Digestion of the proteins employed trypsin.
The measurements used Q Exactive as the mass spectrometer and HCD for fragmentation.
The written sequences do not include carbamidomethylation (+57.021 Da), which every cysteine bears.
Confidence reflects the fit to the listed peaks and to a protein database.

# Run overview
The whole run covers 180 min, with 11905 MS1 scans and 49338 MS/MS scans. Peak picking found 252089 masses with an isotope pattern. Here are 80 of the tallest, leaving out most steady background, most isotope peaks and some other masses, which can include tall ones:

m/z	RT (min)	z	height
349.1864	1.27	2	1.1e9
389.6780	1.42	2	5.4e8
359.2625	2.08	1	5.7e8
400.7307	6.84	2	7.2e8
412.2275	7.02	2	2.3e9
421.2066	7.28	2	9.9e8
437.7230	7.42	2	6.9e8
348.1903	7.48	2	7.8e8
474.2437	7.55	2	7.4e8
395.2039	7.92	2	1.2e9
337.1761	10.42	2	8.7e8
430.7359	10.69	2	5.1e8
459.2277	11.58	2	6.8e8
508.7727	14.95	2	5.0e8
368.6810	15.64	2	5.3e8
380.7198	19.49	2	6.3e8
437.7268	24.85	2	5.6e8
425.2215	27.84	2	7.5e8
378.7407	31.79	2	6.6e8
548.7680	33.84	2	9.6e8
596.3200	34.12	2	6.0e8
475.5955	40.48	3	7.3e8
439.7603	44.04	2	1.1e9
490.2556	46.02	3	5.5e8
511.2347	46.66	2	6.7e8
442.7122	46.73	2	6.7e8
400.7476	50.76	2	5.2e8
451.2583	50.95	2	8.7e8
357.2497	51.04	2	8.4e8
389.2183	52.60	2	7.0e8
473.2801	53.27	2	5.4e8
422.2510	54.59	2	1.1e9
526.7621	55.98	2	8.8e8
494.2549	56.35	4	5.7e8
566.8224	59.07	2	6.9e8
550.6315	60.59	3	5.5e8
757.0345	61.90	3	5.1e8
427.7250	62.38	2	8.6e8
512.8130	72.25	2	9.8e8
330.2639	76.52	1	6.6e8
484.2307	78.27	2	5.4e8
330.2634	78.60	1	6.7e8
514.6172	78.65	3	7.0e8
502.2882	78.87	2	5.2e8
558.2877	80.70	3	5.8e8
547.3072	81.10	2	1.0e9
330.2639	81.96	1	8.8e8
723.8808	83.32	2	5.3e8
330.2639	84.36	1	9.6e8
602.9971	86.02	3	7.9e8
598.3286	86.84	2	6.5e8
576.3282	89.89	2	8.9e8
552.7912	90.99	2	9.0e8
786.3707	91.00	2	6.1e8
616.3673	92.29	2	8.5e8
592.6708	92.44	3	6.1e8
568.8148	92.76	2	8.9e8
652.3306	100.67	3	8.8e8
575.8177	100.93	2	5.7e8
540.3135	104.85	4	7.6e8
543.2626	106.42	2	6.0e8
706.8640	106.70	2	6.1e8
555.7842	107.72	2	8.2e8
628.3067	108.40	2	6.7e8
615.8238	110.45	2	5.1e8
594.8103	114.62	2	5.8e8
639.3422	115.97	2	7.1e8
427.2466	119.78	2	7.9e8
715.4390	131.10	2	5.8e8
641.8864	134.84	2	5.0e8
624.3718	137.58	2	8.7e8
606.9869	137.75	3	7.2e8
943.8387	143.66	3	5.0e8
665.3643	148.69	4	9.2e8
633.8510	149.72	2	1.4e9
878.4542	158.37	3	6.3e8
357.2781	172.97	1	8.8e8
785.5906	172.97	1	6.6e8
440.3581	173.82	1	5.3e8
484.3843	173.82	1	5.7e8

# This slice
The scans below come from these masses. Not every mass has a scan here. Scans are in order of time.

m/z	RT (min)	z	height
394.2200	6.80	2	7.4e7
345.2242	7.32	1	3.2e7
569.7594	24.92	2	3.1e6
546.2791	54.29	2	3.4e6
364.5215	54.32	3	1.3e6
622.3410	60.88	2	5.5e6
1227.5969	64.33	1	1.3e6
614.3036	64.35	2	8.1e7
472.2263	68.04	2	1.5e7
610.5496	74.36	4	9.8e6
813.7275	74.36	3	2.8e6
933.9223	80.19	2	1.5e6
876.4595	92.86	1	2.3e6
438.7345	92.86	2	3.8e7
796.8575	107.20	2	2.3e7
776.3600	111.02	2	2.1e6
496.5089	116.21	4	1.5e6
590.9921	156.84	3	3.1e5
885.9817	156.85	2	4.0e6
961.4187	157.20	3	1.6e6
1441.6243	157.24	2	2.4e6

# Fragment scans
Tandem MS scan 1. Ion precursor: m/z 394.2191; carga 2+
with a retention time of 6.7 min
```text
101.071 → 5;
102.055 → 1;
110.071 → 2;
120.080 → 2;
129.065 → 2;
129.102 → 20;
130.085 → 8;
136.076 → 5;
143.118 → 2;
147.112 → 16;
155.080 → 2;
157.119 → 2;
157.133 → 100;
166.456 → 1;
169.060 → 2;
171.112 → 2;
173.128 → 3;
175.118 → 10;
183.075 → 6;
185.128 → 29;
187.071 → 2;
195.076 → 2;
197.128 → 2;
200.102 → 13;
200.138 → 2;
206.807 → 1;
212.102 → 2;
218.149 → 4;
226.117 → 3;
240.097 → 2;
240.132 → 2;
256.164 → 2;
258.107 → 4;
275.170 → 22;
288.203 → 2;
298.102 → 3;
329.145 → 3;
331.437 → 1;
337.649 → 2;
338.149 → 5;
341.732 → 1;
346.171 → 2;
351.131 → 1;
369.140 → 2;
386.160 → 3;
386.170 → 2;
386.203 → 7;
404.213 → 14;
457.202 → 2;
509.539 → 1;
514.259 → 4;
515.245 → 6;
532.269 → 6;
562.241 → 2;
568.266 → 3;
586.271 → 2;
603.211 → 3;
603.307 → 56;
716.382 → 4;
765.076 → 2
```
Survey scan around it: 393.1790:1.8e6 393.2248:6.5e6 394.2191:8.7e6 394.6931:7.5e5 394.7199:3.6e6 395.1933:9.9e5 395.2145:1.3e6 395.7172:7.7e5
Identified fragments:
mz,ion
147.112,y1
218.149,y2
275.170,y3
404.213,y4
532.269,y5
603.307,y6
185.128,b2
256.164,b3
129.102,y1-H2O
130.085,y1-NH3
200.138,y2-H2O
386.203,y4-H2O
514.259,y5-H2O
515.245,y5-NH3
157.133,a2
129.065,internal GA
169.060,internal EG-H2O
187.071,internal EG
200.102,internal AQ
240.097,internal QE-H2O
258.107,internal QE
329.145,internal AQE
101.071,Q immonium
102.055,E immonium
Sequence: ALAQEGAK
Certainty: very high

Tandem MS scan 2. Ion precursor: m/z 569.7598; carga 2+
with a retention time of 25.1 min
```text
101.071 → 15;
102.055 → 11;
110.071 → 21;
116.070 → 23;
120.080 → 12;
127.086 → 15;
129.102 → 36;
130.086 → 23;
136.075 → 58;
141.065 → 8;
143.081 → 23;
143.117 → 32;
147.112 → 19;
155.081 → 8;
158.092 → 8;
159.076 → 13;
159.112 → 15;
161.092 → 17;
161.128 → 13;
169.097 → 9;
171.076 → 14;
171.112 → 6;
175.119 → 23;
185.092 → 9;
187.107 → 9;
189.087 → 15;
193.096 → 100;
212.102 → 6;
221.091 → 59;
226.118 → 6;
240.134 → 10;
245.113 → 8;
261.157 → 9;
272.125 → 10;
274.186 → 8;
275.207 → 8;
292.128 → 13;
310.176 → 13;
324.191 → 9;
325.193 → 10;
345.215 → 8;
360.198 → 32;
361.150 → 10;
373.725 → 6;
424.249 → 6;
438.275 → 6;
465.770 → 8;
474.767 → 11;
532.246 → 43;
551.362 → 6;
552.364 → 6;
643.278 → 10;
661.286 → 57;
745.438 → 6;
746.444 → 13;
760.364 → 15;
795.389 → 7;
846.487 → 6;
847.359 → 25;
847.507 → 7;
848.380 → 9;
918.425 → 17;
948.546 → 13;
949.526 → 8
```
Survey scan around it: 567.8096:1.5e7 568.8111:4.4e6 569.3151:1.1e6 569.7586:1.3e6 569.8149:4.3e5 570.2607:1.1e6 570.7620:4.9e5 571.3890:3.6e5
Identified fragments:
mz,ion
175.119,y1
360.198,y3
532.246,y5
661.286,y6
918.425,y9
221.091,b2
292.128,b3
158.092,y1-NH3
643.278,y6-H2O
361.150,b4-H2O
193.096,a2
141.065,internal AS-H2O
159.076,internal AS
159.112,internal SV-CO
169.097,internal SV-H2O
187.107,internal SV
102.055,E immonium
136.075,Y immonium
Sequence: GYASVEGDANR
Certainty: very high

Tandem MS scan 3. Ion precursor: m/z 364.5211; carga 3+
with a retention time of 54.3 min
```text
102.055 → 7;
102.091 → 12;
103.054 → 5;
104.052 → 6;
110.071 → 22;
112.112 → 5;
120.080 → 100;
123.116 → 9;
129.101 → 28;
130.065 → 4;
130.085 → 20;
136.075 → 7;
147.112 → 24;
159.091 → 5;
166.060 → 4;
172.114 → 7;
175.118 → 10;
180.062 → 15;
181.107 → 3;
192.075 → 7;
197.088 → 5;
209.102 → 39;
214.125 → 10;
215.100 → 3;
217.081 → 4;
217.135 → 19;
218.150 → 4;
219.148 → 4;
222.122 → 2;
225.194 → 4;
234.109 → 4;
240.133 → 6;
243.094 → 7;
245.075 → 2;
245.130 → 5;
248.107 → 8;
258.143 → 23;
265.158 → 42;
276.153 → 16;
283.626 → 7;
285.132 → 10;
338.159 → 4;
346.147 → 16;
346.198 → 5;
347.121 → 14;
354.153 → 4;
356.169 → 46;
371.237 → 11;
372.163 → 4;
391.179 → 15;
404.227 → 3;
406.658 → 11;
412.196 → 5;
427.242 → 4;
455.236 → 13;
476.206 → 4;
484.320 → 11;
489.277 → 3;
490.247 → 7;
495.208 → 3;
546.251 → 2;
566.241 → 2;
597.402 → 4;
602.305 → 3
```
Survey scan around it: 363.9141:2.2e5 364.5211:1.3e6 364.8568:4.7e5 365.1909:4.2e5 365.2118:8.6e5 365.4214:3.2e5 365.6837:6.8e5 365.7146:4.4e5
Identified fragments:
mz,ion
147.112,y1
276.153,y2
391.179,y3
490.247,y4
209.102,b2
356.169,b3
455.236,b4
602.305,b5
129.101,y1-H2O
130.085,y1-NH3
258.143,y2-H2O
338.159,b3-H2O
181.107,a2
427.242,a4
215.100,internal VD
217.081,internal DE-CO
245.075,internal DE
285.132,internal HF
102.055,E immonium
110.071,H immonium
120.080,F immonium
Sequence: AHFVFVDEK
Certainty: very high

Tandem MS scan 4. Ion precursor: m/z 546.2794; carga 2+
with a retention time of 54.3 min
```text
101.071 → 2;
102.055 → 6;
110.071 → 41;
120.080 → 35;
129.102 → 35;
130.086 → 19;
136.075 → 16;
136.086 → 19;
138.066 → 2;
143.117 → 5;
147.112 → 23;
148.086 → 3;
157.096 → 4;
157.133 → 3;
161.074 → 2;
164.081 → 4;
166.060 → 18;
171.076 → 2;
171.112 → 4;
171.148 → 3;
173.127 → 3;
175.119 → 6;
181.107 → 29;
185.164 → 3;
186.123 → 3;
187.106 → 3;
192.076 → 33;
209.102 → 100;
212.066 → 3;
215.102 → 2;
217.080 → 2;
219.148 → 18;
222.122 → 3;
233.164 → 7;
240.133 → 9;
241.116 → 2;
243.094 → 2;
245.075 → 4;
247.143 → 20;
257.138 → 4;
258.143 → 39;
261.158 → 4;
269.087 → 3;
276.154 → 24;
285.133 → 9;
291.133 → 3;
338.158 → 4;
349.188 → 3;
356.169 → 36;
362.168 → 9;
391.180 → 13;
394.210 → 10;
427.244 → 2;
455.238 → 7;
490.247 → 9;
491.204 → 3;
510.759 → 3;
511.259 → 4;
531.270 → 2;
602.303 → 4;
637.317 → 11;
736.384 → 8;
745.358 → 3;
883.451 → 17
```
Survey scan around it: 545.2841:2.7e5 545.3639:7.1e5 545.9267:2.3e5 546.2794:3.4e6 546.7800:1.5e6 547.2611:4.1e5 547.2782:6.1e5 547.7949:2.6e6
Same neutral mass as scan 3, in a different charge state and at about the same time. The peaks in common include that scan's b2, b3, b4, b5, y1, y2, y3 and y4.
Identified fragments:
mz,ion
147.112,y1
276.154,y2
391.180,y3
490.247,y4
637.317,y5
736.384,y6
883.451,y7
510.759,y8(2+)
209.102,b2
356.169,b3
455.238,b4
602.303,b5
129.102,y1-H2O
130.086,y1-NH3
258.143,y2-H2O
338.158,b3-H2O
181.107,a2
427.244,a4
187.106,internal VD-CO
215.102,internal VD
217.080,internal DE-CO
219.148,internal FV-CO
245.075,internal DE
247.143,internal FV
257.138,internal HF-CO
285.133,internal HF
362.168,internal FVD
394.210,internal FVF
531.270,internal HFVF
102.055,E immonium
110.071,H immonium
120.080,F immonium
511.259,y8(2+) M+1
Sequence: AHFVFVDEK
Certainty: very high

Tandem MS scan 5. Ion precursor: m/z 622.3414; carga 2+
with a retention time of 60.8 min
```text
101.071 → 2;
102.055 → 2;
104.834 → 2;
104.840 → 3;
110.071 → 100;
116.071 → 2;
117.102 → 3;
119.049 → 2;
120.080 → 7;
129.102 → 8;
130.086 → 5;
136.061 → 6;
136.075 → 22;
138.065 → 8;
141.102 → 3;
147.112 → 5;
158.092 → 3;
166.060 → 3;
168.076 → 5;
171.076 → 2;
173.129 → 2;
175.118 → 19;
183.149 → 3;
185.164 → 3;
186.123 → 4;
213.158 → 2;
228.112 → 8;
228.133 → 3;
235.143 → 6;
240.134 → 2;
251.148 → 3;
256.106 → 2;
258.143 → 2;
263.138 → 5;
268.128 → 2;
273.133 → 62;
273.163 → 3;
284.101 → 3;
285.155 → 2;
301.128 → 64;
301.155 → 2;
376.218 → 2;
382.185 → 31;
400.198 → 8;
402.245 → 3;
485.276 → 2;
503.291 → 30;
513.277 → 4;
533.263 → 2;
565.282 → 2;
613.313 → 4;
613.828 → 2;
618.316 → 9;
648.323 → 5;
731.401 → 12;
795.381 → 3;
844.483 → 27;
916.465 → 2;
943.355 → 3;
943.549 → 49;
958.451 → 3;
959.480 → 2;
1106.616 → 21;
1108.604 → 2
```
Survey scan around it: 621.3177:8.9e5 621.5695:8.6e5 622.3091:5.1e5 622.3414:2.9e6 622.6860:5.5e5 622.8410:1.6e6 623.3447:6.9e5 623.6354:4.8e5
Identified fragments:
mz,ion
175.118,y1
402.245,y4
503.291,y5
618.316,y6
731.401,y7
844.483,y8
943.549,y9
1106.616,y10
301.128,b2
400.198,b3
513.277,b4
158.092,y1-NH3
485.276,y5-H2O
382.185,b3-H2O
273.133,a2
613.828,parent-NH3(2+)
185.164,internal VL-CO
213.158,internal VL
228.133,internal AGV
235.143,internal YV-CO
263.138,internal YV
376.218,internal YVL
110.071,H immonium
136.075,Y immonium
Sequence: HYVLIDTAGVR
Certainty: very high

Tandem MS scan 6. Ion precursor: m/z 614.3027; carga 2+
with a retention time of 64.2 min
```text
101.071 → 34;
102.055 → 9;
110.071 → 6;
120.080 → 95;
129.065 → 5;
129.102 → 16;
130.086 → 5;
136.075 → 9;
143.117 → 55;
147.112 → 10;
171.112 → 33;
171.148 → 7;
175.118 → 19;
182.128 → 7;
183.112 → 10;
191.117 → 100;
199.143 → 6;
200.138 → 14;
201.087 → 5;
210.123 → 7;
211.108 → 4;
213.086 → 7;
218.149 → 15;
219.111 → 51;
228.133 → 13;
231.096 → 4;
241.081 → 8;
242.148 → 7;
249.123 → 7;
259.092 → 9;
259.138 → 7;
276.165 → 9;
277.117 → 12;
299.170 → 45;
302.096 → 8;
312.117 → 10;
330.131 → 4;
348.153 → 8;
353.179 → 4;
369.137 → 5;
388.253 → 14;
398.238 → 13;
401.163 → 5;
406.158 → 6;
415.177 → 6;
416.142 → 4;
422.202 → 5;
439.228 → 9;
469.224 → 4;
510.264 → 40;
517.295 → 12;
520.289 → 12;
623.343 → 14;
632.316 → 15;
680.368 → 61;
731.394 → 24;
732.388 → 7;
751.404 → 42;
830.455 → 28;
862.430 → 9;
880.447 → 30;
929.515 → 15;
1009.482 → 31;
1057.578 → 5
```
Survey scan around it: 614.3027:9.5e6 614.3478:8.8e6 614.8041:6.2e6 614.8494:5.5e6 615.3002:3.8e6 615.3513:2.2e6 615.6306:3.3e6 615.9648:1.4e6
Identified fragments:
mz,ion
175.118,y1
276.165,y2
439.228,y3
510.264,y4
623.343,y5
680.368,y6
751.404,y7
880.447,y8
1009.482,y9
219.111,b2
348.153,b3
259.138,y2-NH3
422.202,y3-NH3
862.430,y8-H2O
191.117,a2
101.071,internal AG-CO
129.065,internal AG
143.117,internal GI-CO
171.112,internal GI
201.087,internal EA
231.096,internal EE-CO
241.081,internal EE-H2O
242.148,internal AGI
249.123,internal FE-CO
259.092,internal EE
277.117,internal FE
406.158,internal FEE
102.055,E immonium
120.080,F immonium
136.075,Y immonium
Sequence: AFEEAGIAYTR
Certainty: very high

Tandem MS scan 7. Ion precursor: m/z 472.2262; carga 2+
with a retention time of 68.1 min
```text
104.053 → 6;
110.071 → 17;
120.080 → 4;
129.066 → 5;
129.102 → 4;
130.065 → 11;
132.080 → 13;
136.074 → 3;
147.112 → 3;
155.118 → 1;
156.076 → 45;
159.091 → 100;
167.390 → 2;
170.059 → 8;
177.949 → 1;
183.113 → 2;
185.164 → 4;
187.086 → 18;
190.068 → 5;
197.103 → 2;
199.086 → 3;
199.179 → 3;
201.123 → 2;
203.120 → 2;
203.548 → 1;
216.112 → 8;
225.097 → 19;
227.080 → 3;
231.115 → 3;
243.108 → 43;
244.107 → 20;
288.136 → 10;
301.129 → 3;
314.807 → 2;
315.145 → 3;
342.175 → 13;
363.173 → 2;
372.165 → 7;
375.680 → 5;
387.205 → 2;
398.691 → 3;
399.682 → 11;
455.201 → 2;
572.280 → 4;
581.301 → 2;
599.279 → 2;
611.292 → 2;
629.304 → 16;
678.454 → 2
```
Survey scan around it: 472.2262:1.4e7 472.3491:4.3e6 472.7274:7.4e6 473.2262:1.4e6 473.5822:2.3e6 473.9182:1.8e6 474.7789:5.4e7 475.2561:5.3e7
Identified fragments:
mz,ion
156.076,y1
243.108,y2
342.175,y3
572.280,y5
629.304,y6
129.066,b2
315.145,b3
372.165,b4
225.097,y2-H2O
455.201,y4-H2O
611.292,y6-H2O
203.120,internal VM-CO
216.112,internal GW-CO
231.115,internal VM
244.107,internal GW
288.136,internal GVM
301.129,internal GWG
387.205,internal GVMV
104.053,M immonium
110.071,H immonium
159.091,W immonium
Sequence: AGWGVMVSH
Certainty: very high

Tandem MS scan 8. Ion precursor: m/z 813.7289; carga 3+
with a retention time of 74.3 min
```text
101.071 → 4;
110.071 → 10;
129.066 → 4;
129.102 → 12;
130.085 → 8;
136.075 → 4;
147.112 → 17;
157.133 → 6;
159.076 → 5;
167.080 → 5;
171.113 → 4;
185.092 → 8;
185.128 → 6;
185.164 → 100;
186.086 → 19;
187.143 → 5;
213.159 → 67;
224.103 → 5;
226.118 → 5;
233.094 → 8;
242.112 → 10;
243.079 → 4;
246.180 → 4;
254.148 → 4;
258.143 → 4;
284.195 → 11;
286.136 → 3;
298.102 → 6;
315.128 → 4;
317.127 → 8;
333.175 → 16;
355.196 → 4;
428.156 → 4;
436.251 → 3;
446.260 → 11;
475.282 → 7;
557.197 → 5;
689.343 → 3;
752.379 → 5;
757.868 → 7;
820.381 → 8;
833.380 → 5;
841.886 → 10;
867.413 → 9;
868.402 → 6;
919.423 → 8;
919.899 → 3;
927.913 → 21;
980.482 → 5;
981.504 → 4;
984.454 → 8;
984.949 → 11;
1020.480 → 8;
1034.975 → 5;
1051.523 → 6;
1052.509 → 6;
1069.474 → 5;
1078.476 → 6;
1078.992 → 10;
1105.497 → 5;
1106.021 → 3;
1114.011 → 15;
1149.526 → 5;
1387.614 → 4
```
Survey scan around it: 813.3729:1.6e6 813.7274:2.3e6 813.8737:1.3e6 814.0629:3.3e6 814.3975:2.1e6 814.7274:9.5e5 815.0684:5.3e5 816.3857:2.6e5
Identified fragments:
mz,ion
147.112,y1
333.175,y3
446.260,y4
689.343,y6
820.381,y7
841.886,y15(2+)
927.913,y17(2+)
984.454,y18(2+)
1034.975,y19(2+)
1114.011,y21(2+)
213.159,b2
284.195,b3
129.102,y1-H2O
130.085,y1-NH3
258.143,y2-H2O
833.380,y15-NH3(2+)
1105.497,y21-NH3(2+)
185.164,a2
157.133,internal LA-CO
159.076,internal AS
171.113,internal LG
185.128,internal LA
286.136,internal LGD
110.071,H immonium
984.949,y18(2+) M+1
Sequence: VLASTLGDGHTTHETVMNELGEK
Certainty: very high

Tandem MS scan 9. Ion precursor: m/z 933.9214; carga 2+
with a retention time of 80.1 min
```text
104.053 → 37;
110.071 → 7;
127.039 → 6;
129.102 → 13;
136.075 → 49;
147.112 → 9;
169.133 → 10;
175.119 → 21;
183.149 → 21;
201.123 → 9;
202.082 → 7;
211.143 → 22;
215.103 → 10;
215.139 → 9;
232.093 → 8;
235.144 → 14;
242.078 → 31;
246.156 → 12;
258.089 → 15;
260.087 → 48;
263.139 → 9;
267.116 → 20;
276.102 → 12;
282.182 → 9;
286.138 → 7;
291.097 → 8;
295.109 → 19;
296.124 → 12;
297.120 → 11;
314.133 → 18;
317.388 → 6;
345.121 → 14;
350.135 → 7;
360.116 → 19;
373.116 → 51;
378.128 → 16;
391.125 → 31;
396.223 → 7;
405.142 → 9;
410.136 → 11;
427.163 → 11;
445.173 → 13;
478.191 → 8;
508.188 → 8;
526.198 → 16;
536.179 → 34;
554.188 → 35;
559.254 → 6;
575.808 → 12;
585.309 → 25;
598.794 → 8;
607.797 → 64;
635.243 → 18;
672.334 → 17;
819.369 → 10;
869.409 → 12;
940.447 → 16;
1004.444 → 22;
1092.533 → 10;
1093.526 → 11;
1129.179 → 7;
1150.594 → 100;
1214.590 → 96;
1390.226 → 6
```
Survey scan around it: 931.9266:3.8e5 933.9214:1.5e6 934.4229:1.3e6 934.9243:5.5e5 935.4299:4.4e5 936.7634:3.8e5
Identified fragments:
mz,ion
175.119,y1
246.156,y2
585.309,y5
672.334,y6
819.369,y7
1004.444,y9
1214.590,y11
607.797,y11(2+)
260.087,b3
391.125,b4
554.188,b5
1150.594,y11-CH4SO
598.794,y11-H2O(2+)
242.078,b3-H2O
373.116,b4-H2O
536.179,b5-H2O
635.243,b6-H2O
232.093,a3
183.149,internal PL-CO
211.143,internal PL
235.144,internal YV-CO
258.089,internal GSM-H2O
263.139,internal YV
267.116,internal MY-CO
276.102,internal GSM
282.182,internal PLA
295.109,internal MY
396.223,internal PLAN
104.053,M immonium
136.075,Y immonium
Sequence: DGSMYVPLANM[Oxidation]SPNQAR
Certainty: very high

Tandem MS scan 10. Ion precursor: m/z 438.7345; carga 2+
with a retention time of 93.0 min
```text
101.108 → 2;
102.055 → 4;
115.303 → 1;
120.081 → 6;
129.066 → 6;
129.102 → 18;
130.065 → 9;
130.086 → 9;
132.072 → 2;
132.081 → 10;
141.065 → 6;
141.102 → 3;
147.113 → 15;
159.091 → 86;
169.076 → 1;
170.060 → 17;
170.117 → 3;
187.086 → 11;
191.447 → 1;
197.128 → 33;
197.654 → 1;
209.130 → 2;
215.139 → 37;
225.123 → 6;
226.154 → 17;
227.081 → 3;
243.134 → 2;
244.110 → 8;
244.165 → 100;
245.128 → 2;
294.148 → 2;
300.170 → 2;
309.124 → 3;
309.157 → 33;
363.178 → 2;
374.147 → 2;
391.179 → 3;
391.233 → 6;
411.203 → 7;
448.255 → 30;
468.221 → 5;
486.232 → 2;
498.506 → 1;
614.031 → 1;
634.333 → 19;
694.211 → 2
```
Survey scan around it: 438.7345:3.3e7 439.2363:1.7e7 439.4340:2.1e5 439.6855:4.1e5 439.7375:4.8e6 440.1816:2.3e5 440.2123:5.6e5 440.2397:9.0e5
Identified fragments:
mz,ion
147.113,y1
244.165,y2
391.233,y3
448.255,y4
634.333,y5
243.134,b2
486.232,b4
129.102,y1-H2O
130.086,y1-NH3
226.154,y2-H2O
309.157,y5-NH3(2+)
225.123,b2-H2O
411.203,b3-H2O
468.221,b4-H2O
102.055,a1
215.139,a2
244.110,internal WG
245.128,internal FP
300.170,internal LW
101.108,K immonium
120.081,F immonium
159.091,W immonium
Sequence: ELWGFPK
Certainty: very high

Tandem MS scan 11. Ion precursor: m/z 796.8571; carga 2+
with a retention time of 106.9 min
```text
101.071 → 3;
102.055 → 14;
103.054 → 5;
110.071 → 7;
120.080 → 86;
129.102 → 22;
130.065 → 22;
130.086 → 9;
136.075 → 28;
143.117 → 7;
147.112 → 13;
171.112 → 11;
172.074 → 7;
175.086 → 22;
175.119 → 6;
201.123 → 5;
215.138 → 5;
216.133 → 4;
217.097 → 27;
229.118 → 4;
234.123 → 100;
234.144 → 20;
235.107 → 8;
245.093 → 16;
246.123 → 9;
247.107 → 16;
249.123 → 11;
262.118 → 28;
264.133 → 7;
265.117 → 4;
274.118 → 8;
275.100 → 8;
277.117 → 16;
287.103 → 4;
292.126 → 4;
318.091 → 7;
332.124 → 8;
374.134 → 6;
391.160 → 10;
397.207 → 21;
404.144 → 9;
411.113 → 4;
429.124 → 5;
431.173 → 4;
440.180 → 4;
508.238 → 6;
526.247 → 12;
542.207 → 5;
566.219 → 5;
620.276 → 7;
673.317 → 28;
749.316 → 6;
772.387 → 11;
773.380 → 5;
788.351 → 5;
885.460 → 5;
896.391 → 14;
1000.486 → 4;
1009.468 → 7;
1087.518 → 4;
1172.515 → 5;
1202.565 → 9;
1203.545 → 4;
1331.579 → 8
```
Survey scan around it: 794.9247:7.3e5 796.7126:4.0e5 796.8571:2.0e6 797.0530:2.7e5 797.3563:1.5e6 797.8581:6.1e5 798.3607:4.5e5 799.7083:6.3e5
Identified fragments:
mz,ion
175.119,y1
620.276,y5
749.316,y6
896.391,y7
1009.468,y8
292.126,b2
440.180,y7-NH3(2+)
274.118,b2-H2O
275.100,b2-NH3
404.144,b3-NH3
566.219,b4-H2O
101.071,a1
264.133,a2
102.055,E immonium
120.080,F immonium
136.075,Y immonium
Sequence: QYEYLFEMENAR
Certainty: very high

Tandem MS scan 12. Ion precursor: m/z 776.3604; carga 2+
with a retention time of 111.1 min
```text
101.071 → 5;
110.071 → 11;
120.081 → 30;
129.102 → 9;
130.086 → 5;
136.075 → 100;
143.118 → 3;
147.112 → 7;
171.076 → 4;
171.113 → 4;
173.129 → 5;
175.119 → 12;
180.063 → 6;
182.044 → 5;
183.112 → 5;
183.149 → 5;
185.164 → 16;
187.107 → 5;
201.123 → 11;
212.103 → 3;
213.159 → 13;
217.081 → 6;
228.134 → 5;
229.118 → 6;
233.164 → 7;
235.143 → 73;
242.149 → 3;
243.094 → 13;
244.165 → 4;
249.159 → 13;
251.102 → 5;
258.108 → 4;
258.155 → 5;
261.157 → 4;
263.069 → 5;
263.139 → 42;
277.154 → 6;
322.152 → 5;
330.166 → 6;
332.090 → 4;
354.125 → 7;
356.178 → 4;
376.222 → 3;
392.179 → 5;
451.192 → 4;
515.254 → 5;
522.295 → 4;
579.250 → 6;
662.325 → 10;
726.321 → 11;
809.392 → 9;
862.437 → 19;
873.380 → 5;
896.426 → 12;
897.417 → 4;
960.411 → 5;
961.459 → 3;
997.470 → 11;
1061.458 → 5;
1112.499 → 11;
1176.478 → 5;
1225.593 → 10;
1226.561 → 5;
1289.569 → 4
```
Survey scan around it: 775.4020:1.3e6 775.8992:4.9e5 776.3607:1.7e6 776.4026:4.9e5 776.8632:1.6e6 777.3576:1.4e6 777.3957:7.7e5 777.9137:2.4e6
Identified fragments:
mz,ion
175.119,y1
322.152,y2
451.192,y3
579.250,y4
726.321,y5
873.380,y6
960.411,y7
1061.458,y8
1176.478,y9
1289.569,y10
263.139,b2
376.222,b3
258.155,y2-CH4SO
515.254,y4-CH4SO
809.392,y6-CH4SO
997.470,y8-CH4SO
235.143,a2
201.123,internal LD-CO
217.081,internal DT
229.118,internal LD
249.159,internal YL-CO
258.108,internal QE
277.154,internal YL
330.166,internal LDT
392.179,internal YLD
101.071,Q immonium
120.081,F immonium
136.075,Y immonium
Sequence: VYLDTSFFQEM[Oxidation]R
Certainty: very high

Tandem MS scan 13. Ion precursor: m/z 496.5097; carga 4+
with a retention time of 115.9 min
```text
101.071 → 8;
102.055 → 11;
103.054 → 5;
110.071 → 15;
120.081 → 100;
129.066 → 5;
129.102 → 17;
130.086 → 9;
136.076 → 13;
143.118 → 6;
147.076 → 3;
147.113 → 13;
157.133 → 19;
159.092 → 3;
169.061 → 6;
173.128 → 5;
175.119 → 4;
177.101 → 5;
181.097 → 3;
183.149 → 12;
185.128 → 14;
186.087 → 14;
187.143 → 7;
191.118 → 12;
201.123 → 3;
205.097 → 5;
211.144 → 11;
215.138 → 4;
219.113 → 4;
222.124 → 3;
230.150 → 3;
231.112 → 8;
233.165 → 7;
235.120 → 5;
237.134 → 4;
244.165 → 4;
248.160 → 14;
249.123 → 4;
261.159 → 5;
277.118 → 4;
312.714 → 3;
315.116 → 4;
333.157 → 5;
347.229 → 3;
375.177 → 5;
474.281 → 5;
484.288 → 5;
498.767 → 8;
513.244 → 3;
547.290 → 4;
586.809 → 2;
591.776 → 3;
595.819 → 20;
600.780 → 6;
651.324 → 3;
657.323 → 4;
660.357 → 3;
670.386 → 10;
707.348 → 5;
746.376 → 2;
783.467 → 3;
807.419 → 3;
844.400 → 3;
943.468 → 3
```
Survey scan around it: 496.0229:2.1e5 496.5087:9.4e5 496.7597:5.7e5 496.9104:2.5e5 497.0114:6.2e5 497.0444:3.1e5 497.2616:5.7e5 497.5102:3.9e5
Identified fragments:
mz,ion
147.113,y1
248.160,y2
347.229,y3
484.288,y4
746.376,y6
498.767,y8(2+)
547.290,y9(2+)
595.819,y10(2+)
185.128,b2
129.102,y1-H2O
130.086,y1-NH3
230.150,y2-H2O
586.809,y10-H2O(2+)
157.133,a2
173.128,internal VT-CO
177.101,internal FG-CO
186.087,internal GQ
191.118,internal AF-CO
201.123,internal VT
205.097,internal FG
219.113,internal AF
233.165,internal LF-CO
235.120,internal PH
237.134,internal HV
249.123,internal FE-CO
261.159,internal LF
277.118,internal FE
333.157,internal FGQ
513.244,internal HLFD
707.348,internal PPHLFD
101.071,Q immonium
102.055,E immonium
110.071,H immonium
120.081,F immonium
Sequence: IAFGQFEPPHLFDHVTK
Certainty: very high

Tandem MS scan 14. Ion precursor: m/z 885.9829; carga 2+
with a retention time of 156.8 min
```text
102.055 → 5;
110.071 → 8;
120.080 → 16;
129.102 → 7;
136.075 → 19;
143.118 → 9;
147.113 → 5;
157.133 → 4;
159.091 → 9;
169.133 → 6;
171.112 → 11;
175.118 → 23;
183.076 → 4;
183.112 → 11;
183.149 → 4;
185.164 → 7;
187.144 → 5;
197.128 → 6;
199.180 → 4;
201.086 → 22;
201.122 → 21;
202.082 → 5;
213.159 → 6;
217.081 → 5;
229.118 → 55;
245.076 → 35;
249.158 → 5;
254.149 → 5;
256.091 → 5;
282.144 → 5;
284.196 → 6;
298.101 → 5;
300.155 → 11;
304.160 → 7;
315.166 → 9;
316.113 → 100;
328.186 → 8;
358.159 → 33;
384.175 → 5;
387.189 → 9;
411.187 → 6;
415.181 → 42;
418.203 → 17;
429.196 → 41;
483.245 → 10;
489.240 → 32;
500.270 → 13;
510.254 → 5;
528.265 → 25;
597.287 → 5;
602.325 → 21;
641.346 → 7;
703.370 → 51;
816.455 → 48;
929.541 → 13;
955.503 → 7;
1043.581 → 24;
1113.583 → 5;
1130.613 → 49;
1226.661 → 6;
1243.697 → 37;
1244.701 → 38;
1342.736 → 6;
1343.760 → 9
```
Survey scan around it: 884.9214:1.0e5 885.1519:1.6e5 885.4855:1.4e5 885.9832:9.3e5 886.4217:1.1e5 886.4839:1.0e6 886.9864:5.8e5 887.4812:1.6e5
Identified fragments:
mz,ion
175.118,y1
304.160,y2
418.203,y3
489.240,y4
602.325,y5
703.370,y6
816.455,y7
929.541,y8
1043.581,y9
1130.613,y10
1243.697,y11
229.118,b2
358.159,b3
429.196,b4
528.265,b5
641.346,b6
955.503,b9
1113.583,y10-NH3
1226.661,y11-NH3
411.187,b4-H2O
510.254,b5-H2O
201.122,a2
500.270,a5
143.118,internal AV-CO
171.112,internal AV
183.076,internal EA-H2O
185.164,internal VL-CO
201.086,internal EA
202.082,internal SN
213.159,internal VL
217.081,internal DE-CO
245.076,internal DE
282.144,internal EAV-H2O
284.196,internal AVL
298.101,internal DEA-H2O
300.155,internal EAV
315.166,internal LSN
316.113,internal DEA
415.181,internal DEAV
102.055,E immonium
1244.701,y11 M+1
Sequence: IDEAVLSNLITLANER
Certainty: very high

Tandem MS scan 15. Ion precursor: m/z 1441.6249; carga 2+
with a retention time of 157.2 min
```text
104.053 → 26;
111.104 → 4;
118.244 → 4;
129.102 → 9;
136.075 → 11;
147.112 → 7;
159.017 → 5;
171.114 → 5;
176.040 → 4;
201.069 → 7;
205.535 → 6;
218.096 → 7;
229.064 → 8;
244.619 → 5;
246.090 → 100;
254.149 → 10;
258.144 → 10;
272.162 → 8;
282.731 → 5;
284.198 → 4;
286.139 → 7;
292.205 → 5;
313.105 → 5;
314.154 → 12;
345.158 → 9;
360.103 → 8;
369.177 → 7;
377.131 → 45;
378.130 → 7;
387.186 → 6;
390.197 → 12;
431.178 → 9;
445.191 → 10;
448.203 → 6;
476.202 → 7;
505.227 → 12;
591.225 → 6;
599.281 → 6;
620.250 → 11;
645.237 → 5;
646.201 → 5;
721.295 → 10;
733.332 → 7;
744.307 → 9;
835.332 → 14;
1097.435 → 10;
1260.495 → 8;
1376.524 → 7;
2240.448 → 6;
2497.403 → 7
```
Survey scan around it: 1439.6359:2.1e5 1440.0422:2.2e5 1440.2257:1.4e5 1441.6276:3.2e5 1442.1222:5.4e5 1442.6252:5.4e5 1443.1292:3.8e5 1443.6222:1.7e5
Identified fragments:
mz,ion
147.112,y1
390.197,y3
505.227,y4
620.250,y5
721.295,y6
835.332,y7
1097.435,y9
1260.495,y10
246.090,b2
377.131,b3
476.202,b4
591.225,b5
129.102,y1-H2O
258.144,y2-H2O
229.064,b2-NH3
360.103,b3-NH3
744.307,b7-NH3
218.096,a2
448.203,a4
171.114,internal GL
254.149,internal GLT-H2O
272.162,internal GLT
286.139,internal DGL
345.158,internal NMV
387.186,internal DGLT
104.053,M immonium
136.075,Y immonium
Sequence: MNMVDGLTLGALYQDYDFNTDDNEK
Certainty: very high

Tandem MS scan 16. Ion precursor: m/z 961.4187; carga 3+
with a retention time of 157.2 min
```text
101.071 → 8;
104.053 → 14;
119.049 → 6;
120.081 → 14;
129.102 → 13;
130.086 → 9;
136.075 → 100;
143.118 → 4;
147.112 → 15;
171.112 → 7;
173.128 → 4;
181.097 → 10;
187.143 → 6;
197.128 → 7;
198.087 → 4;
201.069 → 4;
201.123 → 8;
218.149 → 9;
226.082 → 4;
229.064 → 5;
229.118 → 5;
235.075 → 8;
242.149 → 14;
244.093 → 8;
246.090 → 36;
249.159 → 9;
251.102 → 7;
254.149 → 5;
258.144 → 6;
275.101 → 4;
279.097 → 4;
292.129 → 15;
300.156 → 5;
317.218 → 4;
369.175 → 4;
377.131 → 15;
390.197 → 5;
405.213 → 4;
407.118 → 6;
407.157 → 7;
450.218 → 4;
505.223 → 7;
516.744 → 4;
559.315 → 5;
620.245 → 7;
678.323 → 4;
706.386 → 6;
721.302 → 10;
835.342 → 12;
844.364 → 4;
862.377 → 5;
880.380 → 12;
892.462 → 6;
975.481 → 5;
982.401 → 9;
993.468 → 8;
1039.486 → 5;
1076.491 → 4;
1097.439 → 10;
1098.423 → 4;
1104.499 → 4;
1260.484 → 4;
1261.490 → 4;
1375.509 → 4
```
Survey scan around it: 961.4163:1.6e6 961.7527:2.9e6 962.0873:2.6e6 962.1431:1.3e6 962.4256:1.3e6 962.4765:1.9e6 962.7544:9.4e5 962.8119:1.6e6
The same neutral mass as scan 15, at another charge and at about the same time. Recurring here: that scan's y1, y3, y4, y5, y6, y7, y9 and y10.
Identified fragments:
mz,ion
147.112,y1
390.197,y3
505.223,y4
620.245,y5
721.302,y6
835.342,y7
982.401,y8
1097.439,y9
1260.484,y10
1375.509,y11
246.090,b2
377.131,b3
862.377,b8
129.102,y1-H2O
130.086,y1-NH3
258.144,y2-H2O
229.064,b2-NH3
844.364,b8-H2O
143.118,internal GL-CO
171.112,internal GL
242.149,internal LGA
244.093,internal QD
251.102,internal DY-CO
279.097,internal DY
292.129,internal YQ
405.213,internal LYQ
407.157,internal YQD
101.071,Q immonium
104.053,M immonium
120.081,F immonium
136.075,Y immonium
1261.490,y10 M+1
Sequence: MNMVDGLTLGALYQDYDFNTDDNEK
Certainty: very high

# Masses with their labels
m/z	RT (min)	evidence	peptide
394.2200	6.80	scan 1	ALAQEGAK
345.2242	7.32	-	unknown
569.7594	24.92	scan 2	GYASVEGDANR
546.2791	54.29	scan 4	AHFVFVDEK
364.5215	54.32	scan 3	AHFVFVDEK
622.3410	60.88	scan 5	HYVLIDTAGVR
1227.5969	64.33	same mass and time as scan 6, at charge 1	AFEEAGIAYTR
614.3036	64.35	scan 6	AFEEAGIAYTR
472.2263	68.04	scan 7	AGWGVMVSH
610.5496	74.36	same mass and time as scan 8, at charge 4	VLASTLGDGHTTHETVMNELGEK
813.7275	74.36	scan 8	VLASTLGDGHTTHETVMNELGEK
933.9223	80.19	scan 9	DGSMYVPLANM[Oxidation]SPNQAR
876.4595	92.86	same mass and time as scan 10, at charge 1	ELWGFPK
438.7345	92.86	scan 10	ELWGFPK
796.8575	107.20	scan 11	QYEYLFEMENAR
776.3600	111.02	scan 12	VYLDTSFFQEM[Oxidation]R
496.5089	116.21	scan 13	IAFGQFEPPHLFDHVTK
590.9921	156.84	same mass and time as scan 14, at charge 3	IDEAVLSNLITLANER
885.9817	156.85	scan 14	IDEAVLSNLITLANER
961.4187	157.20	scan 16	MNMVDGLTLGALYQDYDFNTDDNEK
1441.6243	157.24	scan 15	MNMVDGLTLGALYQDYDFNTDDNEK